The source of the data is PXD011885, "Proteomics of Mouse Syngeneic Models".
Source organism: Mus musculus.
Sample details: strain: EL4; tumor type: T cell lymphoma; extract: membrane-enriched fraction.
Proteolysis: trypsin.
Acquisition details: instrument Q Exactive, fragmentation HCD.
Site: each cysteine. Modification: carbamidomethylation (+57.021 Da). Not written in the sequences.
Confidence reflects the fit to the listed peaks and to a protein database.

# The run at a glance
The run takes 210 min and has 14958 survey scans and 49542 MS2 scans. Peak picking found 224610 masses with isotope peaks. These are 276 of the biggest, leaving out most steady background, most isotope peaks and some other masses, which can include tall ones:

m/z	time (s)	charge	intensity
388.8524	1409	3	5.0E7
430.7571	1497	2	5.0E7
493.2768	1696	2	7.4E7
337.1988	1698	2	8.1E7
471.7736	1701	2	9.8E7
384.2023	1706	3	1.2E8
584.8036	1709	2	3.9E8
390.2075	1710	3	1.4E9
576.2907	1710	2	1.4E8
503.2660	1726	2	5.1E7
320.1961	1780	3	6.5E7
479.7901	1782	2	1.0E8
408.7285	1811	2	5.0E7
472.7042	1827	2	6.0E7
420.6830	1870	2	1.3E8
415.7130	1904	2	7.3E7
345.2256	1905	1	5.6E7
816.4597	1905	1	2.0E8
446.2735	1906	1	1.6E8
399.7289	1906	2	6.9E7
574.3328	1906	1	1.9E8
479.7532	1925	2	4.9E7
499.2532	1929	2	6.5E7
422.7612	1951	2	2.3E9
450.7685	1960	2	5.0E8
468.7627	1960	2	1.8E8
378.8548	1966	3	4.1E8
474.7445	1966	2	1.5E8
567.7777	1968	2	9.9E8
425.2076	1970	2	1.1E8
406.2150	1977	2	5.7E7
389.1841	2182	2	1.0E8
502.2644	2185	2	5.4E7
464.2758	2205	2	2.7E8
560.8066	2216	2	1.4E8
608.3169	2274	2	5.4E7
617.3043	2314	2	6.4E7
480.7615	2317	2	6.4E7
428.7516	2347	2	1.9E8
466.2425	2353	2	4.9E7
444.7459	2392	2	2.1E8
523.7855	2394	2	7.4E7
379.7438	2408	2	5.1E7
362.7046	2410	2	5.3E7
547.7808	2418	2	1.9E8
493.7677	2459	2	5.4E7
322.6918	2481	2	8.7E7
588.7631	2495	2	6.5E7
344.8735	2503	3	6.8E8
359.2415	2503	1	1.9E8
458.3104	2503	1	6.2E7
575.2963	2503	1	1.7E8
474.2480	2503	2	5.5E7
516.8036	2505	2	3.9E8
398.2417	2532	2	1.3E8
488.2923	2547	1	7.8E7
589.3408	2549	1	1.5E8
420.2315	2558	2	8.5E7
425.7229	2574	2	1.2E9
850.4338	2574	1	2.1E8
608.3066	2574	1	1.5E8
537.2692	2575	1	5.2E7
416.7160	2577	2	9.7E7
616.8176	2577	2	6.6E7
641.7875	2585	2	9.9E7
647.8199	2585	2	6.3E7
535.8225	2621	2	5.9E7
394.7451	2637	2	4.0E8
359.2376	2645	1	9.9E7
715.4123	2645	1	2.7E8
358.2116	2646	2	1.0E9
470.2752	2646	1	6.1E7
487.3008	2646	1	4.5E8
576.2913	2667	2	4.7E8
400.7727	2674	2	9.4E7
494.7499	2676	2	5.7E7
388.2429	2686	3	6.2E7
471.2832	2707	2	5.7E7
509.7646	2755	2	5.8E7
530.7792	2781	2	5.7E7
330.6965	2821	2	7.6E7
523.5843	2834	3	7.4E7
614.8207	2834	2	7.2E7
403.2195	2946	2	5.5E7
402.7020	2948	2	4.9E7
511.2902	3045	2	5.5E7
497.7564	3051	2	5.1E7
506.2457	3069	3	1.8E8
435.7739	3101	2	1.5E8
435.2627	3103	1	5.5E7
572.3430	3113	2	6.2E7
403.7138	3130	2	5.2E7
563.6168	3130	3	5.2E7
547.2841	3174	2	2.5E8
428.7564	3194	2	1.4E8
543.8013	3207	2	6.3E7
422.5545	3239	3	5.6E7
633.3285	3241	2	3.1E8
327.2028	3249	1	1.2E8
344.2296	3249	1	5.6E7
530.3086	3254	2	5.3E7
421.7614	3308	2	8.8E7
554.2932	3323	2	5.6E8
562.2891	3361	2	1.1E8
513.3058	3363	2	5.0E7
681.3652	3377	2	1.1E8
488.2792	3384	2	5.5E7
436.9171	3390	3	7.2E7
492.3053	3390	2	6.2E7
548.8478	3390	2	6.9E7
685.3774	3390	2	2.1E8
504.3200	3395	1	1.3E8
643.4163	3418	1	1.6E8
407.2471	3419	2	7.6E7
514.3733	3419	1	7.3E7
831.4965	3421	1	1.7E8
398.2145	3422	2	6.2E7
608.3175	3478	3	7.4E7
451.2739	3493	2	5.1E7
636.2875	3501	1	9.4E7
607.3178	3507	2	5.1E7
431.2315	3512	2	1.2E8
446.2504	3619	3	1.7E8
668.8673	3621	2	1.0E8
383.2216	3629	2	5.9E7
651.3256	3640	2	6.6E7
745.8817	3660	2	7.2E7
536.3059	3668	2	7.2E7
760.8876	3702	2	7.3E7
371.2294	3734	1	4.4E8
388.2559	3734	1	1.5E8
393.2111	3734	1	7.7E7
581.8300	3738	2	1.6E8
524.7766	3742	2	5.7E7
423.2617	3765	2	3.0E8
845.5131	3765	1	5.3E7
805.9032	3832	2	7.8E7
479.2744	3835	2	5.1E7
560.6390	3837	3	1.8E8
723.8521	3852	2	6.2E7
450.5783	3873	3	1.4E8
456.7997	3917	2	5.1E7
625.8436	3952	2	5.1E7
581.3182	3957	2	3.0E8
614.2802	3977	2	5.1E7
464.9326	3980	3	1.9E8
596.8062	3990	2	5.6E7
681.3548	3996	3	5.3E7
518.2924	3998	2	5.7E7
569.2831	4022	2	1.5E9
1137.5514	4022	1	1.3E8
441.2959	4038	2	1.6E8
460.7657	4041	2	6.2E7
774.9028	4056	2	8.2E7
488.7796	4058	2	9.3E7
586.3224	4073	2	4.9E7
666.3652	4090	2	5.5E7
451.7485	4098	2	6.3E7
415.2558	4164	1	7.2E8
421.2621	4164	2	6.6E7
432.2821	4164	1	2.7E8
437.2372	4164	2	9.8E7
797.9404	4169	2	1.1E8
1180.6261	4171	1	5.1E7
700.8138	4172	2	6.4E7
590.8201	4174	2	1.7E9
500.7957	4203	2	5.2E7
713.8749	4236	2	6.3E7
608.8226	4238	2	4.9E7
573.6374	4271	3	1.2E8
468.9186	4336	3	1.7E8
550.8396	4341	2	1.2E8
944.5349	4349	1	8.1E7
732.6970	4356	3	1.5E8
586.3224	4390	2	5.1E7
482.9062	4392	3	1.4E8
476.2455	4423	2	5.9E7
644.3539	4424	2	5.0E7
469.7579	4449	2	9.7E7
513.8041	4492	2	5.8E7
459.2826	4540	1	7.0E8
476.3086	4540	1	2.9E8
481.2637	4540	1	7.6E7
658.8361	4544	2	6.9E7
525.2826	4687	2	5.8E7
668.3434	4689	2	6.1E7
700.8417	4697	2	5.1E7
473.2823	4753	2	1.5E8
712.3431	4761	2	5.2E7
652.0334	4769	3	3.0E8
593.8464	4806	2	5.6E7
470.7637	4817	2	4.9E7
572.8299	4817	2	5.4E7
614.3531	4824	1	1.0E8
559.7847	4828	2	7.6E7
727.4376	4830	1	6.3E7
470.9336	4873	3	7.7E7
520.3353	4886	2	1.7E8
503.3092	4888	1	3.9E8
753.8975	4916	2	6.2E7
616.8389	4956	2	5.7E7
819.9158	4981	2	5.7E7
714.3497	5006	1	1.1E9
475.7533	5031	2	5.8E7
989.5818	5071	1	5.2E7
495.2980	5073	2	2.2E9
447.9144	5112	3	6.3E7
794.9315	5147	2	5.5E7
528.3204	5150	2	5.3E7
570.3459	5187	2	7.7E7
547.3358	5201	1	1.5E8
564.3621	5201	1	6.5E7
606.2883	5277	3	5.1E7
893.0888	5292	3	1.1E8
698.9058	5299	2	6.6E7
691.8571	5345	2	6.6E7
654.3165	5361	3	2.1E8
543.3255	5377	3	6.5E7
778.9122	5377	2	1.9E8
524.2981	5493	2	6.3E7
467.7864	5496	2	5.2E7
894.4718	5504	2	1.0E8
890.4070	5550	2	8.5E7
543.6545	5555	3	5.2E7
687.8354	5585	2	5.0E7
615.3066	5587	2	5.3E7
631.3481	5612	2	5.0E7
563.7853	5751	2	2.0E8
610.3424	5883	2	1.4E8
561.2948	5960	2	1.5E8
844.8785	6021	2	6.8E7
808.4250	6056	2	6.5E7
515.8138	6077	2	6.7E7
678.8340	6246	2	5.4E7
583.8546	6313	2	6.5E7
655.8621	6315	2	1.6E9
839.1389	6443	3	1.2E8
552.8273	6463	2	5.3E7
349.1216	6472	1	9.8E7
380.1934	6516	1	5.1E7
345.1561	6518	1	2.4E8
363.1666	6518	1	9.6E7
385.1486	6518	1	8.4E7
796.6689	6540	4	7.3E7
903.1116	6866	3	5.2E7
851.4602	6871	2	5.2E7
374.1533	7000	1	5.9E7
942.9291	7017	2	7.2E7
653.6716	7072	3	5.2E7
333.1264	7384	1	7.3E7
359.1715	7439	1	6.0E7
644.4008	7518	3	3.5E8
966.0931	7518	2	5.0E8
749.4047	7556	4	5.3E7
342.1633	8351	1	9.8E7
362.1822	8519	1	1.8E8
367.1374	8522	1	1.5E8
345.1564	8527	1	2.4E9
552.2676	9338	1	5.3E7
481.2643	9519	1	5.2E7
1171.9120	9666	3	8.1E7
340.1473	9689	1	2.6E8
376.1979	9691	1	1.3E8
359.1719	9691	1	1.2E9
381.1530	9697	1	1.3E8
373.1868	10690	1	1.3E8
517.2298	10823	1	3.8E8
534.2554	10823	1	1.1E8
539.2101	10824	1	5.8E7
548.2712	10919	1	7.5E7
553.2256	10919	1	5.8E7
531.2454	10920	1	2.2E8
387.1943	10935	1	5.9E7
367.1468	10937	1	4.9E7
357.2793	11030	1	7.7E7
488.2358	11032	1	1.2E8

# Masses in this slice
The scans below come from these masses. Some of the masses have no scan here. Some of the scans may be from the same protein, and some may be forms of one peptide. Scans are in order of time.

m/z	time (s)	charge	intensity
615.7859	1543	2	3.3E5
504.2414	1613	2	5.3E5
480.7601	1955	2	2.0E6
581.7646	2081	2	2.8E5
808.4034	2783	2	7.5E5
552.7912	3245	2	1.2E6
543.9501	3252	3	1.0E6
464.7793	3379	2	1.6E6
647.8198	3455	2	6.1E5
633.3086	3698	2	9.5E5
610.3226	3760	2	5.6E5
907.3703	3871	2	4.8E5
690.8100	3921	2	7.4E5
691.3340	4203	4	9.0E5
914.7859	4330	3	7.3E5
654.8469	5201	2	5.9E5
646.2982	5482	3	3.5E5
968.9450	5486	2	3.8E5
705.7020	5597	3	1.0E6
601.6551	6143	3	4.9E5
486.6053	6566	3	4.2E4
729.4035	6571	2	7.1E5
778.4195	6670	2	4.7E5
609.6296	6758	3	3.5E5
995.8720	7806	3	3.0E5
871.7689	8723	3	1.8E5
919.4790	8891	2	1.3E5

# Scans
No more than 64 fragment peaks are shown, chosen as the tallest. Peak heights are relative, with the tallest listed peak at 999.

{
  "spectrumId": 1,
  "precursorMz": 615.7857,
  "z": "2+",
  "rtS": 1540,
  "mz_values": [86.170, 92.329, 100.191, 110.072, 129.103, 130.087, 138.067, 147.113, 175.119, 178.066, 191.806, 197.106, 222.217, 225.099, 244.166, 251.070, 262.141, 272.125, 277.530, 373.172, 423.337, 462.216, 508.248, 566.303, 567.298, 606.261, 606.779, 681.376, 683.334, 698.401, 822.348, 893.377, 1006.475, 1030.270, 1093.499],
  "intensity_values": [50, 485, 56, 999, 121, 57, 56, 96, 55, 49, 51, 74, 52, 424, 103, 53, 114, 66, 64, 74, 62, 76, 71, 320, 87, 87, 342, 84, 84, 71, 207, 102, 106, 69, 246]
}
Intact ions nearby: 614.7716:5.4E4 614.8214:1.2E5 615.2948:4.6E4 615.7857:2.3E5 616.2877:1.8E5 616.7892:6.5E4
Ions assigned: 147.113 [y1], 262.141 [y2], 462.216 [y4], 822.348 [y8], 893.377 [y9], 1006.475 [y10], 1093.499 [y11], 225.099 [b2], 129.103 [y1-H2O], 130.087 [y1-NH3], 373.172 [y3-H2O], 197.106 [a2], 606.779 [parent-H2O²⁺], 272.125 [int(AAE)], 110.072 [imm(H)]
Best match: HSLASDSAAEDK - very high, 99%

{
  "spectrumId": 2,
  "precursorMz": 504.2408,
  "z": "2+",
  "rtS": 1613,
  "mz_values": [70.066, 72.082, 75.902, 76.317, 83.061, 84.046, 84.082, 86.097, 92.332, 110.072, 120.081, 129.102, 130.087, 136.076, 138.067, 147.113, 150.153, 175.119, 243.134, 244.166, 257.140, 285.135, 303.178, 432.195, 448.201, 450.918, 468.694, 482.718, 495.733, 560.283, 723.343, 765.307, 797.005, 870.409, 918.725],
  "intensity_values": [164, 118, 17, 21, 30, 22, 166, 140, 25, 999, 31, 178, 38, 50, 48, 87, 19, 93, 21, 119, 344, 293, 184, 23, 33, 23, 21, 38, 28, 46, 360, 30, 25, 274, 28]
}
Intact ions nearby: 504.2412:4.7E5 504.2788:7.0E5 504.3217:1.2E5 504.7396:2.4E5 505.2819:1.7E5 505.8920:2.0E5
Ions assigned: 175.119 [y1], 303.178 [y2], 560.283 [y4], 723.343 [y5], 870.409 [y6], 285.135 [b2], 448.201 [b3], 257.140 [a2], 84.046 [imm(E-H2O)], 110.072 [imm(H)], 120.081 [imm(F)], 136.076 [imm(Y)]
Best match: HFYQEQR - very high, 99%

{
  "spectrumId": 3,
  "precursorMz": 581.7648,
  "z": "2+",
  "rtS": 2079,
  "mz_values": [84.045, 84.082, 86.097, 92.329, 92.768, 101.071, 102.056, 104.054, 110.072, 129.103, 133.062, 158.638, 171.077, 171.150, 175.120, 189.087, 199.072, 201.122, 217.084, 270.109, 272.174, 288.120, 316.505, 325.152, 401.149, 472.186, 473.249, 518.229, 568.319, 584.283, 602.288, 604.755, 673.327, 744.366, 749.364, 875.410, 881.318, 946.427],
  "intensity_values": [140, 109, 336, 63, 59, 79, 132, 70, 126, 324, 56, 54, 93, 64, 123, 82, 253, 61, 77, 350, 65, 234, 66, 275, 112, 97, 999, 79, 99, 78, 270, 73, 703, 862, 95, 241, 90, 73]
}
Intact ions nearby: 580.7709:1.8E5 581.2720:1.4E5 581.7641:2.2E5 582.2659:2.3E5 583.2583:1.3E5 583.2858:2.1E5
Ions assigned: 175.120 [y1], 473.249 [y5], 602.288 [y6], 673.327 [y7], 744.366 [y8], 875.410 [y9], 217.084 [b2], 288.120 [b3], 584.283 [y6-H2O], 199.072 [b2-H2O], 270.109 [b3-H2O], 401.149 [b4-H2O], 472.186 [b5-H2O], 102.056 [a1], 189.087 [a2], 84.045 [imm(E-H2O)], 104.054 [imm(M)]
Best match: ESAMAAEPGGSR - very high, 99%

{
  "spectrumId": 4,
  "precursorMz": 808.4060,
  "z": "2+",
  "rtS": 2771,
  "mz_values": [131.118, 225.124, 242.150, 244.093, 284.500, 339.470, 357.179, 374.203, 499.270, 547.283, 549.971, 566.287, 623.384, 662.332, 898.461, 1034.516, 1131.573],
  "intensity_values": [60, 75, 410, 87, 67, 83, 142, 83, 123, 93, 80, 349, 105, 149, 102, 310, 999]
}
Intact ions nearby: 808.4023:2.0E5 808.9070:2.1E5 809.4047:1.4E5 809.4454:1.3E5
Ions assigned: 1034.516 [y11], 1131.573 [y12], 566.287 [y12²⁺], 242.150 [b2], 357.179 [b3], 662.332 [y7-NH3], 225.124 [b2-NH3], 244.093 [int(QD)]
Best match: IQDQPPGNSSGTSLSK - high, 90%

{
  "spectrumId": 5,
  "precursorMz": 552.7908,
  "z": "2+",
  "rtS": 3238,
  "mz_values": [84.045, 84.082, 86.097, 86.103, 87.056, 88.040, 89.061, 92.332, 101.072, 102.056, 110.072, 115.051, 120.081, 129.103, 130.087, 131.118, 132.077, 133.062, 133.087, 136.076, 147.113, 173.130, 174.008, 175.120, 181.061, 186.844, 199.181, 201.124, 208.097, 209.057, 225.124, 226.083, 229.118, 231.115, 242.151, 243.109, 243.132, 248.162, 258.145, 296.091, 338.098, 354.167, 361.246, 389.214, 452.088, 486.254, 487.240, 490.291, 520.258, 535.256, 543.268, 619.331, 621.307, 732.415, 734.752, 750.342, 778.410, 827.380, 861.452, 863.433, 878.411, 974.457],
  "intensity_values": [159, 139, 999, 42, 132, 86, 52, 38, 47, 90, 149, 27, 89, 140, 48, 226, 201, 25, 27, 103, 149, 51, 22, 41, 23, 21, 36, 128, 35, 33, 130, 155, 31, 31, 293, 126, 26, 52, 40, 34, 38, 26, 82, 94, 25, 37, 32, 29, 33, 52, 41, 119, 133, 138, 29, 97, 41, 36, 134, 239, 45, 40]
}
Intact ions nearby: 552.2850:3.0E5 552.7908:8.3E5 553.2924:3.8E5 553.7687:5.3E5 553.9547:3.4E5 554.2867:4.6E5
Ions assigned: 147.113 [y1], 389.214 [y3], 520.258 [y4], 621.307 [y5], 750.342 [y6], 863.433 [y7], 242.151 [b2], 129.103 [y1-H2O], 130.087 [y1-NH3], 258.145 [y2-NH3], 974.457 [y8-NH3], 487.240 [y8-H2O²⁺], 225.124 [b2-NH3], 243.109 [int(NQ)], 84.045 [imm(E-H2O)], 84.082 [imm(K-NH3)], 86.097 [imm(L/I)], 87.056 [imm(N)], 101.072 [imm(Q)], 102.056 [imm(E)]
Best match: LQLETMNQK - very high, 99%

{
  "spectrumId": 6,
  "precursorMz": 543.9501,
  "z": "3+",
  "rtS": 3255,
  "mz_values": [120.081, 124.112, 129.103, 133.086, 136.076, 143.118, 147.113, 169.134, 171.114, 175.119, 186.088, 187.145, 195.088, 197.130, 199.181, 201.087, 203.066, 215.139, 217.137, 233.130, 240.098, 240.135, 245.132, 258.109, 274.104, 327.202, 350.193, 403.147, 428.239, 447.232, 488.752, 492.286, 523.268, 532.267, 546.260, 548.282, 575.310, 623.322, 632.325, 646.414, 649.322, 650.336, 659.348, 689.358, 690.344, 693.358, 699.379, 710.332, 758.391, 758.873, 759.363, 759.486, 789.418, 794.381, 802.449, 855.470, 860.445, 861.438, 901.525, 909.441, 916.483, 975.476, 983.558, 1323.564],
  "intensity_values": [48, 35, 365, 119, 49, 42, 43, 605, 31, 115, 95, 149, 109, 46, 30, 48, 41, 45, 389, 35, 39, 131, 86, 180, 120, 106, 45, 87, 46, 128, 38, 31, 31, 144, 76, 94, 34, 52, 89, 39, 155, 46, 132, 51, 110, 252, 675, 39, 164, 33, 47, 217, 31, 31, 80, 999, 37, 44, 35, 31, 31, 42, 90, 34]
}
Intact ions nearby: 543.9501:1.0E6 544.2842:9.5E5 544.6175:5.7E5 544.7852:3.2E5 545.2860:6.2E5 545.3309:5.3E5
Ions assigned: 175.119 [y1], 546.260 [y4], 659.348 [y5], 855.470 [y7], 428.239 [y7²⁺], 983.558 [y8], 492.286 [y8²⁺], 693.358 [y12²⁺], 758.873 [y13²⁺], 245.132 [b2], 217.137 [a2], 274.104 [int(SDA)], 327.202 [int(VLN)], 403.147 [int(SDAE)]
Best match: LMSDAEKPVLNQER - very high, 99%

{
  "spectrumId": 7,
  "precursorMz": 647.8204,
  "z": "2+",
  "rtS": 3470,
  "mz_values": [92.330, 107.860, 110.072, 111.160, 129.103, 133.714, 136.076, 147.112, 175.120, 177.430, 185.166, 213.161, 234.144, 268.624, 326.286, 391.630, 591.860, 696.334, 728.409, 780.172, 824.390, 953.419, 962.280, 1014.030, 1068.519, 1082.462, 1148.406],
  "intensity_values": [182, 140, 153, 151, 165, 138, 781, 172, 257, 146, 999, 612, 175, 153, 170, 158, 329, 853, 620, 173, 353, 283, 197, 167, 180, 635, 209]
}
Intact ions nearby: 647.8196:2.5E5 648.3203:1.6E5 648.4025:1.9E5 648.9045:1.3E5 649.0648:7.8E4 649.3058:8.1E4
Ions assigned: 175.120 [y1], 696.334 [y6], 824.390 [y7], 953.419 [y8], 1082.462 [y9], 213.161 [b2], 185.166 [a2]
Best match: VLEEQSAEFSR - very high, 99%

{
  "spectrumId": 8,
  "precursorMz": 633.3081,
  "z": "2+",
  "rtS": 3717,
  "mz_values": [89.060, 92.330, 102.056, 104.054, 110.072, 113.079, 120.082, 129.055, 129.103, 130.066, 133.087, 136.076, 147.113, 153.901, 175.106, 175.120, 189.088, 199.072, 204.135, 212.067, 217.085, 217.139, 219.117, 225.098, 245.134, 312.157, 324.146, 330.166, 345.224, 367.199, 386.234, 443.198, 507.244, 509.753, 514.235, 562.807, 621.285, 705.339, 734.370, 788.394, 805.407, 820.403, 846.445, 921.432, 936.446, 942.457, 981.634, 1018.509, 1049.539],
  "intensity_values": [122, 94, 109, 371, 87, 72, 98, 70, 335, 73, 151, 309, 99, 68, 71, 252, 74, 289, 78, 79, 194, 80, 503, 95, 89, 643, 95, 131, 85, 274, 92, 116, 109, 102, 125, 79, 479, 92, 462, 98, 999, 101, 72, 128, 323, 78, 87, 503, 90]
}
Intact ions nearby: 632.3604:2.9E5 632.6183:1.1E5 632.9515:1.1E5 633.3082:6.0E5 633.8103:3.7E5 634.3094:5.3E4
Ions assigned: 147.113 [y1], 204.135 [y2], 507.244 [y5], 621.285 [y6], 734.370 [y7], 805.407 [y8], 936.446 [y9], 1049.539 [y10], 217.085 [b2], 330.166 [b3], 129.103 [y1-H2O], 199.072 [b2-H2O], 312.157 [b3-H2O], 443.198 [b4-H2O], 514.235 [b5-H2O], 102.056 [a1], 189.088 [a2], 217.139 [int(LM-CO)], 245.134 [int(LM)], 104.054 [imm(M)]
Best match: ESLMALNSSEGK - very high, 99%

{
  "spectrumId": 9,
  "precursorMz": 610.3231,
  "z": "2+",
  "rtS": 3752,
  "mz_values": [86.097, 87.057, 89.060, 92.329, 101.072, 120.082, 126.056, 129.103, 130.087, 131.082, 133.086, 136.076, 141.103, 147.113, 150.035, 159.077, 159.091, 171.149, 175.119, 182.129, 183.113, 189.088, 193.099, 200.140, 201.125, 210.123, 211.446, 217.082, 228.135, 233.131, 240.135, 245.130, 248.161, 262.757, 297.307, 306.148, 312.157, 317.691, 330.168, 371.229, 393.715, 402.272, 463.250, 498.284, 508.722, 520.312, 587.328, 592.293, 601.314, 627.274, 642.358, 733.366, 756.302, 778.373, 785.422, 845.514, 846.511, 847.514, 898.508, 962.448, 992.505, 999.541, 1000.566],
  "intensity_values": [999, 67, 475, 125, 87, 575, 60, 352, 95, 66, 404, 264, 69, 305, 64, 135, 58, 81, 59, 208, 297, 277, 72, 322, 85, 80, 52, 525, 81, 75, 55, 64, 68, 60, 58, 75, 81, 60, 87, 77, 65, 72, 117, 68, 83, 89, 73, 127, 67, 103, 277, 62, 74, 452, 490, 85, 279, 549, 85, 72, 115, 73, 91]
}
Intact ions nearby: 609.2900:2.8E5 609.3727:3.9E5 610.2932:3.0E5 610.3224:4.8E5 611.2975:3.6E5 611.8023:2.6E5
Ions assigned: 147.113 [y1], 248.161 [y2], 463.250 [y4], 592.293 [y5], 778.373 [y6], 992.505 [y8], 228.135 [b2], 129.103 [y1-H2O], 130.087 [y1-NH3], 210.123 [b2-H2O], 312.157 [b3-NH3], 101.072 [a1], 200.140 [a2], 601.314 [parent-H2O²⁺], 86.097 [imm(L/I)], 159.091 [imm(W)]
Best match: QVTIWESQTK - very high, 99%

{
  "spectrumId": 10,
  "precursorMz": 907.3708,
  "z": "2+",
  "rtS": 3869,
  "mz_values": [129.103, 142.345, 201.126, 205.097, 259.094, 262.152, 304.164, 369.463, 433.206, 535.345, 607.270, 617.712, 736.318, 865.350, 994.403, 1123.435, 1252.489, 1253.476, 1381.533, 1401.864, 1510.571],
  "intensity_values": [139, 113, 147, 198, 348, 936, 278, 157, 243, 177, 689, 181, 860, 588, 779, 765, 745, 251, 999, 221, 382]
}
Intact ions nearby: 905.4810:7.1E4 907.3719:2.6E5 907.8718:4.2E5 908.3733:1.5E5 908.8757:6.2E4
Ions assigned: 262.152 [y2], 607.270 [y5], 736.318 [y6], 865.350 [y7], 994.403 [y8], 1123.435 [y9], 1252.489 [y10], 1381.533 [y11], 1510.571 [y12], 205.097 [b2], 304.164 [b3], 433.206 [b4], 259.094 [int(EE)]
Best match: FGVEEEEEEEETDSR - very high, 99%

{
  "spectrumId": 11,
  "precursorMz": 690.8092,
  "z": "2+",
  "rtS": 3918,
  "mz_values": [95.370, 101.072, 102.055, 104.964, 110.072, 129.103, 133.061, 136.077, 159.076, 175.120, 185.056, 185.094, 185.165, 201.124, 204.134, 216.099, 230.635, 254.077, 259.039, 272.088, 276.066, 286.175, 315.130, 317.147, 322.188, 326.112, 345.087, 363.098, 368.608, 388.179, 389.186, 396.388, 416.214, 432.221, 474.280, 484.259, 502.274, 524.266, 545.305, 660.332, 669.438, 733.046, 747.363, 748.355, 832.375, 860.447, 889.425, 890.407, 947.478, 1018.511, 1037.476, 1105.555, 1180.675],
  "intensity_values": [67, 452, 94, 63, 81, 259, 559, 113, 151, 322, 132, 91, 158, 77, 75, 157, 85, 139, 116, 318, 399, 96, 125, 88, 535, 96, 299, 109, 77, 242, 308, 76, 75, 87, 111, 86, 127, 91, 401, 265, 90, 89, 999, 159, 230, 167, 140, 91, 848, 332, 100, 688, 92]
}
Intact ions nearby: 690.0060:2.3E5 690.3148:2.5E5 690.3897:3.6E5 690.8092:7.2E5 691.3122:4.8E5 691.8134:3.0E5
Ions assigned: 175.120 [y1], 432.221 [y3], 545.305 [y4], 660.332 [y5], 747.363 [y6], 860.447 [y7], 947.478 [y8], 1018.511 [y9], 1105.555 [y10], 276.066 [b2], 363.098 [b3], 345.087 [b3-H2O], 159.076 [int(SA)], 201.124 [int(SL)], 101.072 [imm(Q)], 102.055 [imm(E)]
Best match: DCSASLSDLQER - very high, 99%

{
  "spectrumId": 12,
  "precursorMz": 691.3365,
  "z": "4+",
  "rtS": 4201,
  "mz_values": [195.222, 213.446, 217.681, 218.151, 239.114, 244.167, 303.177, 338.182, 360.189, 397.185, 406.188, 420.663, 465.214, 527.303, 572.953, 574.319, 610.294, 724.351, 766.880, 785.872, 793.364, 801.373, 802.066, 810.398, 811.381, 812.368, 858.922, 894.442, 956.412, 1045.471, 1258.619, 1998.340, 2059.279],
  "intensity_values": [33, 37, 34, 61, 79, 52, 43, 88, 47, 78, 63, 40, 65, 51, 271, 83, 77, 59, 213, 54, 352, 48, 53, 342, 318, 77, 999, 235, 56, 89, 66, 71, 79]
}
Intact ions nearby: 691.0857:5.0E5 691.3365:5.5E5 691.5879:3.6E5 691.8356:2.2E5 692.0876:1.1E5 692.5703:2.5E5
Ions assigned: 218.151 [y2], 574.319 [y5], 766.880 [y14²⁺], 810.398 [y15²⁺], 858.922 [y16²⁺], 572.953 [y16³⁺], 894.442 [y17²⁺], 239.114 [b2], 338.182 [b3], 610.294 [b7], 406.188 [b9²⁺], 1045.471 [b11], 793.364 [b9-H2O], 397.185 [b9-H2O²⁺]
Best match: THVAGGSNSYAPSGSTAELREDLDQAK as its M+1 isotope - high, 90%

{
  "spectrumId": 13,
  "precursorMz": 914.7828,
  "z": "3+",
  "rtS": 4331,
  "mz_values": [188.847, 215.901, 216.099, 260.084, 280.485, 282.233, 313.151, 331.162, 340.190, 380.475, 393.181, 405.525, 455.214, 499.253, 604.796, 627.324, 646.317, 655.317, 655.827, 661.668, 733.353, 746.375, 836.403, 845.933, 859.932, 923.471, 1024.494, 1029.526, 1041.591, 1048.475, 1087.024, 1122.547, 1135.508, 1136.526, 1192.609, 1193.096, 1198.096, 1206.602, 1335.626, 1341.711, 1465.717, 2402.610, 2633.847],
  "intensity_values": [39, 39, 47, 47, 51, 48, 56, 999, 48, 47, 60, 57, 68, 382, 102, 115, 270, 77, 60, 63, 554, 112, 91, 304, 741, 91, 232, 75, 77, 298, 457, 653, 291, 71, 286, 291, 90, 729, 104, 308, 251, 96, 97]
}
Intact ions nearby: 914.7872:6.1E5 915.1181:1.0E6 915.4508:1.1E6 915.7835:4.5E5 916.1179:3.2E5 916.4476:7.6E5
Ions assigned: 331.162 [y4], 499.253 [y6], 1024.494 [y11], 923.471 [b9], 627.324 [b12²⁺], 1465.717 [b14], 733.353 [b14²⁺], 859.932 [b17²⁺], 1029.526 [b20²⁺], 1087.024 [b21²⁺], 1122.547 [b22²⁺], 1206.602 [b24²⁺], 216.099 [y3-H2O], 313.151 [y4-H2O], 1198.096 [b24-NH3²⁺], 340.190 [int(PLE)], 455.214 [int(PLED)]
Best match: RPTAPSTPDSSRPDPGVPLEDAPAPAGS - high, 90%
Likely also present: TNHIGHTGYLNTVTVSPDGSLCASGGK [z=3] - 836.403 [y9], 1048.475 [y11], 1135.508 [y12], 1335.626 [y14]

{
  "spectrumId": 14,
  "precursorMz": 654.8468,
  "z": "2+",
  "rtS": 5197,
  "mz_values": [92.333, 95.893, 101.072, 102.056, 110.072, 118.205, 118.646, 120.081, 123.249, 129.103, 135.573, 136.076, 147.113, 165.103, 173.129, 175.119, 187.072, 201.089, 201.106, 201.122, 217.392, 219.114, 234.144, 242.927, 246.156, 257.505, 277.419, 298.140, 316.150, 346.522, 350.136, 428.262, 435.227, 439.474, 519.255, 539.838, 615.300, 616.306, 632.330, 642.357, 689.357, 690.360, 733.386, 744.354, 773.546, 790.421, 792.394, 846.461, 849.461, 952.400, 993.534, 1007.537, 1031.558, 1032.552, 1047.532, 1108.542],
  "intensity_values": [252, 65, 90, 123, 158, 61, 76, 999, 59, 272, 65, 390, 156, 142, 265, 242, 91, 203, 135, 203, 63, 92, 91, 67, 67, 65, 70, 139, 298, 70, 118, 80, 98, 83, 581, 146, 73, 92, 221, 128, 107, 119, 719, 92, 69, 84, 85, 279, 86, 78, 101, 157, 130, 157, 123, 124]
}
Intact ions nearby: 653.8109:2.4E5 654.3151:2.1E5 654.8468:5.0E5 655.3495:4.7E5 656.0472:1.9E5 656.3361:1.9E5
Ions assigned: 147.113 [y1], 234.144 [y2], 519.255 [y6], 632.330 [y7], 733.386 [y8], 846.461 [y9], 993.534 [y10], 1108.542 [y11], 201.122 [b2], 316.150 [b3], 790.421 [b7], 129.103 [y1-H2O], 615.300 [y7-NH3], 298.140 [b3-H2O], 173.129 [a2], 120.081 [imm(F)]
Best match: LSDFLTLGGGNSK - very high, 99%

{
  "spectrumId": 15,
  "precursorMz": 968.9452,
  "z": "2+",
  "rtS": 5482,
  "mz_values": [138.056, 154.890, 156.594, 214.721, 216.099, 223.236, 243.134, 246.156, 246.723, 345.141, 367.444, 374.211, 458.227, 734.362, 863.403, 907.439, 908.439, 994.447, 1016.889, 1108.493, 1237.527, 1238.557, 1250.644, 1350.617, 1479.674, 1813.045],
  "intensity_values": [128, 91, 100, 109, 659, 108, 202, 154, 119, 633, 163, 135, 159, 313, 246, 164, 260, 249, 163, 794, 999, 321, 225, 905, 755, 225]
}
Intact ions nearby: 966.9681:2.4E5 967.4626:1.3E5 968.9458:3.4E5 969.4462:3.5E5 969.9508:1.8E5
Ions assigned: 246.156 [y2], 374.211 [y3], 734.362 [y6], 863.403 [y7], 994.447 [y8], 1108.493 [y9], 1237.527 [y10], 1350.617 [y11], 1479.674 [y12], 216.099 [b2], 345.141 [b3], 458.227 [b4], 243.134 [int(EL)]
Best match: SQELELENMESICQAR - very high, 99%

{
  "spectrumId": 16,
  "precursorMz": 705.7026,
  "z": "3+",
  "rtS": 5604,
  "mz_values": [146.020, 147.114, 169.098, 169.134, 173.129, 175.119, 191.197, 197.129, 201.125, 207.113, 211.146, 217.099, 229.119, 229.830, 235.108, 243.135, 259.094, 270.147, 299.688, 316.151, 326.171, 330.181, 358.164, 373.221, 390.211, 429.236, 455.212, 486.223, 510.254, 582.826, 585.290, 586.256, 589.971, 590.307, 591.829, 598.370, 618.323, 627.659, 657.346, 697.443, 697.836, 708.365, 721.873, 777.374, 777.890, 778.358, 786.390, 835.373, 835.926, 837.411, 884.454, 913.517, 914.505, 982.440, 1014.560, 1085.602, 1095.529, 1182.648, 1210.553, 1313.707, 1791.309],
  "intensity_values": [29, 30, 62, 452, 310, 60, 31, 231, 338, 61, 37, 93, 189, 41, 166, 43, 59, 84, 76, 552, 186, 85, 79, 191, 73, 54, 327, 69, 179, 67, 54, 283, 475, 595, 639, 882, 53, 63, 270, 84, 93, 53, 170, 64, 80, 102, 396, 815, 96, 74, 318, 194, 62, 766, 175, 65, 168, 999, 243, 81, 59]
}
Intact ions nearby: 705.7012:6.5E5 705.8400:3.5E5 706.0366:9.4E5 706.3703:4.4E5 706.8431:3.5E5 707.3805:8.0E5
Ions assigned: 175.119 [y1], 373.221 [y3], 598.370 [y5], 299.688 [y5²⁺], 697.443 [y6], 913.517 [y8], 1014.560 [y9], 1085.602 [y10], 1182.648 [y11], 591.829 [y11²⁺], 1313.707 [y12], 657.346 [y12²⁺], 721.873 [y13²⁺], 786.390 [y14²⁺], 835.926 [y15²⁺], 884.454 [y16²⁺], 589.971 [y16³⁺], 235.108 [b2], 582.826 [y11-H2O²⁺], 777.890 [y14-NH3²⁺], 217.099 [b2-H2O], 330.181 [b3-H2O], 207.113 [a2], 169.098 [int(PA)], 169.134 [int(PV-CO)], 197.129 [int(PV)], 211.146 [int(LP)], 229.119 [int(VE)], 259.094 [int(EE)], 270.147 [int(PAT)], 326.171 [int(PVE)], 358.164 [int(VEE)], 455.212 [int(PVEE)], 486.223 [int(PATSE)], 585.290 [int(PATSEV)], 586.256 [int(PVEEM)], 590.307 [y16³⁺ iso1]
Best match: FSLPVEEMPATSEVPKPTR - very high, 99%
Likely also present: SLDLFGCEVTNR [z=2] - 201.125 [b2], 316.151 [b3], 390.211 [y3], 429.236 [b4], 618.323 [y5], 778.358 [y6], 835.373 [y7], 982.440 [y8], 1095.529 [y9], 1210.553 [y10]

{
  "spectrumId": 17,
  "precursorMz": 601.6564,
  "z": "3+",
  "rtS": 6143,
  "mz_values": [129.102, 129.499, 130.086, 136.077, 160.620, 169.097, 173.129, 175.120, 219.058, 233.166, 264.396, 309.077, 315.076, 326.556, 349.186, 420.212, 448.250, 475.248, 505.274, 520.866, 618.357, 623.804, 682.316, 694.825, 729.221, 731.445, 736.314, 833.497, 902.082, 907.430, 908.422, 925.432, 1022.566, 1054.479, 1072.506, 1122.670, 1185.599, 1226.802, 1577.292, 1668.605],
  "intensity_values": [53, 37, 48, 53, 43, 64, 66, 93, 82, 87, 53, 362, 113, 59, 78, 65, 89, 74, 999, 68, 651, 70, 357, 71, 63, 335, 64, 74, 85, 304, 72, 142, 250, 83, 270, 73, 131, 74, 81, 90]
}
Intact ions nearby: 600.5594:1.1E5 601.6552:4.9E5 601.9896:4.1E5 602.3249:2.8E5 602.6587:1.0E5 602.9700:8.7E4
Ions assigned: 175.120 [y1], 349.186 [y3], 448.250 [y4], 505.274 [y5], 618.357 [y6], 731.445 [y7], 1022.566 [y10], 682.316 [b6], 925.432 [b9], 1072.506 [b10], 1185.599 [b11], 907.430 [b9-H2O], 908.422 [b9-NH3]
Best match: HTSLNEVGSFLIGVSSR - very high, 99%

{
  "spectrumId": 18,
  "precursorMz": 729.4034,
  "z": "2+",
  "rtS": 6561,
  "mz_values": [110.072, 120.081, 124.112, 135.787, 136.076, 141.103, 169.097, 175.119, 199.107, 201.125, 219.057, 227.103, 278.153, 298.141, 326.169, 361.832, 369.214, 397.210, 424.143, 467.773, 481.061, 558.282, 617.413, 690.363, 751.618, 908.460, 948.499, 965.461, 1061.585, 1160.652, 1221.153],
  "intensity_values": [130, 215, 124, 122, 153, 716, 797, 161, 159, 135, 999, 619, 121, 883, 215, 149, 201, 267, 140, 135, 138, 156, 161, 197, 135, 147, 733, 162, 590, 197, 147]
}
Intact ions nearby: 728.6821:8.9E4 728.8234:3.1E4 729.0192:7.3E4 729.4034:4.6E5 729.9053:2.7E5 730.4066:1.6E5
Ions assigned: 278.153 [y2], 617.413 [y5], 948.499 [y8], 1061.585 [y9], 1160.652 [y10], 169.097 [b2], 298.141 [b3], 397.210 [b4], 141.103 [a2], 369.214 [a4], 199.107 [int(PE-CO)], 201.125 [int(LS)], 227.103 [int(PE)], 326.169 [int(PEV)]
Best match: APEVLSEDILLMK - very high, 99%

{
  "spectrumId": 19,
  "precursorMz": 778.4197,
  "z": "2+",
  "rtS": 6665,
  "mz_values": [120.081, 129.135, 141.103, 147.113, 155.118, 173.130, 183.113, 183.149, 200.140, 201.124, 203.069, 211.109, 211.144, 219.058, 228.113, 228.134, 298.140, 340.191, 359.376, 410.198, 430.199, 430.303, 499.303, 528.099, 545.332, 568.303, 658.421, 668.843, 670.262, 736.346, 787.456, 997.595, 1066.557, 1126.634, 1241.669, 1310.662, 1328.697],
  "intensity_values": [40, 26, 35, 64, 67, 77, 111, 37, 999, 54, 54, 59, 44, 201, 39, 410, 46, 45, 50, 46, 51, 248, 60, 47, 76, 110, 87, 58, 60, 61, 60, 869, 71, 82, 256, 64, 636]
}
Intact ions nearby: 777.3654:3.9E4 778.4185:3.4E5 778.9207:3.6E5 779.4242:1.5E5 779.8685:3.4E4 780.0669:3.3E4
Ions assigned: 147.113 [y1], 430.303 [y4], 545.332 [y5], 658.421 [y6], 787.456 [y7], 997.595 [y9], 499.303 [y9²⁺], 1126.634 [y10], 1241.669 [y11], 1328.697 [y12], 228.134 [b2], 430.199 [b4], 211.109 [b2-NH3], 298.140 [b3-NH3], 200.140 [a2], 173.130 [int(LS-CO)], 183.113 [int(LS-H2O)], 183.149 [int(PL-CO)], 201.124 [int(LS)], 203.069 [int(SD)], 211.144 [int(PL)], 568.303 [int(PLELD)]
Best match: NLSDEPLELDLGLK - very high, 99%

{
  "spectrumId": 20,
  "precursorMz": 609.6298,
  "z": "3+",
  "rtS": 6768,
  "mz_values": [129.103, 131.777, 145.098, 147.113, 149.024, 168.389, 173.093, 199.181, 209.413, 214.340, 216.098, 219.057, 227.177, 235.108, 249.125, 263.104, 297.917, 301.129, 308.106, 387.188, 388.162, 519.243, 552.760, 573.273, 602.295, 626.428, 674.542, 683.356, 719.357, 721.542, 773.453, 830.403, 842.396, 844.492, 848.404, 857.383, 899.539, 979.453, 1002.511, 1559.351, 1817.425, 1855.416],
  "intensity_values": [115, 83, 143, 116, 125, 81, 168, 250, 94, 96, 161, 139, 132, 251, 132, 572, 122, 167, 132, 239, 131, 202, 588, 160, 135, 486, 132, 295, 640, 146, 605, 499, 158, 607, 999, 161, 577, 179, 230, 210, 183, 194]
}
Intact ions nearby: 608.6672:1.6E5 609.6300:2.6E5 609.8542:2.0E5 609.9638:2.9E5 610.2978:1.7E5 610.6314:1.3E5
Ions assigned: 147.113 [y1], 519.243 [y4], 719.357 [y6], 848.404 [y7], 301.129 [b2], 388.162 [b3], 129.103 [y1-H2O], 387.188 [y3-H2O], 683.356 [b6-H2O]
Best match: YHSLLSFMESLNEEK - high, 90%

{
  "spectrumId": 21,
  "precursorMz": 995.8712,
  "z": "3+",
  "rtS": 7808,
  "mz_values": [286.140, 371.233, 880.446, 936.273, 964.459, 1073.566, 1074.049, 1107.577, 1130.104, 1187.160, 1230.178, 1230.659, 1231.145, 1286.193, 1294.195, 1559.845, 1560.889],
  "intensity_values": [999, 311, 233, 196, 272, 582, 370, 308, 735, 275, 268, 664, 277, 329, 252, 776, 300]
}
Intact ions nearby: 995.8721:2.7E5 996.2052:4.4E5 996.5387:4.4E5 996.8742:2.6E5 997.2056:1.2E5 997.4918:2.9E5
Ions assigned: 880.446 [y8], 1107.577 [y10], 1559.845 [y14], 1073.566 [y19²⁺], 1130.104 [y20²⁺], 1230.178 [y22²⁺], 1294.195 [y23²⁺], 286.140 [b3]
Best match: VADIQSLLQSNEKPLELQVMESSVLSK - high, 90%

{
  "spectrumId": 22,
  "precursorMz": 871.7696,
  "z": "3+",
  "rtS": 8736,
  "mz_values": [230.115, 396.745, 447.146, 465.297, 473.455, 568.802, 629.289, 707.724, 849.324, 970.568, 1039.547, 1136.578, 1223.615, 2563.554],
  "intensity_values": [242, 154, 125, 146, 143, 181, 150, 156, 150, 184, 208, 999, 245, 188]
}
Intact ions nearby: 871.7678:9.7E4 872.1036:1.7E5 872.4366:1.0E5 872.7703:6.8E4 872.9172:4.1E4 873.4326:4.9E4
Ions assigned: 1039.547 [y9], 1136.578 [y10], 568.802 [y10²⁺], 1223.615 [y11], 230.115 [b2], 849.324 [b8-NH3]
Best match: TQMGMTESLLNALSPSDSLEIFTK - low, 60%

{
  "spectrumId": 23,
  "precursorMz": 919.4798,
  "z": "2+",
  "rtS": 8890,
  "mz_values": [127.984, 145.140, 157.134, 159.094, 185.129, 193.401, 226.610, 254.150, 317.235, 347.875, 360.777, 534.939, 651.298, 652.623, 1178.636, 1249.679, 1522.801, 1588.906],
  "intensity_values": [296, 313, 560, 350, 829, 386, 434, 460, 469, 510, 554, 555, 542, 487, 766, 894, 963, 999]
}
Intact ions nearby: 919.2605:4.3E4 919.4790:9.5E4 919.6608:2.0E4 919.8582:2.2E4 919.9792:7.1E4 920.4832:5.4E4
Ions assigned: 1178.636 [y10], 1249.679 [y11], 1522.801 [y13], 185.129 [b2], 157.134 [a2], 159.094 [imm(W)]
Best match: ALMSWATFEEDLALLK - high, 90%

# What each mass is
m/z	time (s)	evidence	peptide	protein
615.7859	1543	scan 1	HSLASDSAAEDK	Nup188
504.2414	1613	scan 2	HFYQEQR	Pigb
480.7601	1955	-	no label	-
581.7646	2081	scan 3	ESAMAAEPGGSR	Syne2
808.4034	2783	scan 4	IQDQPPGNSSGTSLSK	Syne2
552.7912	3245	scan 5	LQLETMNQK	Syne2
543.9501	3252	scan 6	LMSDAEKPVLNQER	Syne2
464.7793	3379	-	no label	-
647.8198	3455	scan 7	VLEEQSAEFSR	Syne2
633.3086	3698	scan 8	ESLMALNSSEGK	Syne2
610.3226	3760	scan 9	QVTIWESQTK	Syne2
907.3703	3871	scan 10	FGVEEEEEEEETDSR	a variant or close relative of Syne2
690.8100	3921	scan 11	DCSASLSDLQER	Syne2
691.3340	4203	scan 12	THVAGGSNSYAPSGSTAELREDLDQAK as its M+1 isotope	Syne2
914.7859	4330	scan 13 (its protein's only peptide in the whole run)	RPTAPSTPDSSRPDPGVPLEDAPAPAGS	Tmem259 (rests on one peptide)
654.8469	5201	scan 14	LSDFLTLGGGNSK	Syne2
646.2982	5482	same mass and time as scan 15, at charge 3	SQELELENMESICQAR	Syne2
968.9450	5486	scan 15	SQELELENMESICQAR	Syne2
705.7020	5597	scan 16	FSLPVEEMPATSEVPKPTR	Syne2
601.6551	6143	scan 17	HTSLNEVGSFLIGVSSR	Syne2
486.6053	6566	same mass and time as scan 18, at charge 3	APEVLSEDILLMK	Syne2
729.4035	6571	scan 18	APEVLSEDILLMK	Syne2
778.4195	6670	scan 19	NLSDEPLELDLGLK	Syne2
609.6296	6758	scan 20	YHSLLSFMESLNEEK	Syne2
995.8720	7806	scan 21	VADIQSLLQSNEKPLELQVMESSVLSK	Syne2
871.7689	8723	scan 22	TQMGMTESLLNALSPSDSLEIFTK (uncertain)	Syne2, if the peptide is right
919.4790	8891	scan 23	ALMSWATFEEDLALLK	Syne2

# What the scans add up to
- Scans 3, 4, 5, 6, 7, 8, 9, 10, 11, 12, 14, 15, 16, 17, 18, 19, 20, 21 and 23: 19 peptides of Nesprin-2 (Syne2, Q6ZWQ0) or of its close relatives. Scan 22 may belong here too.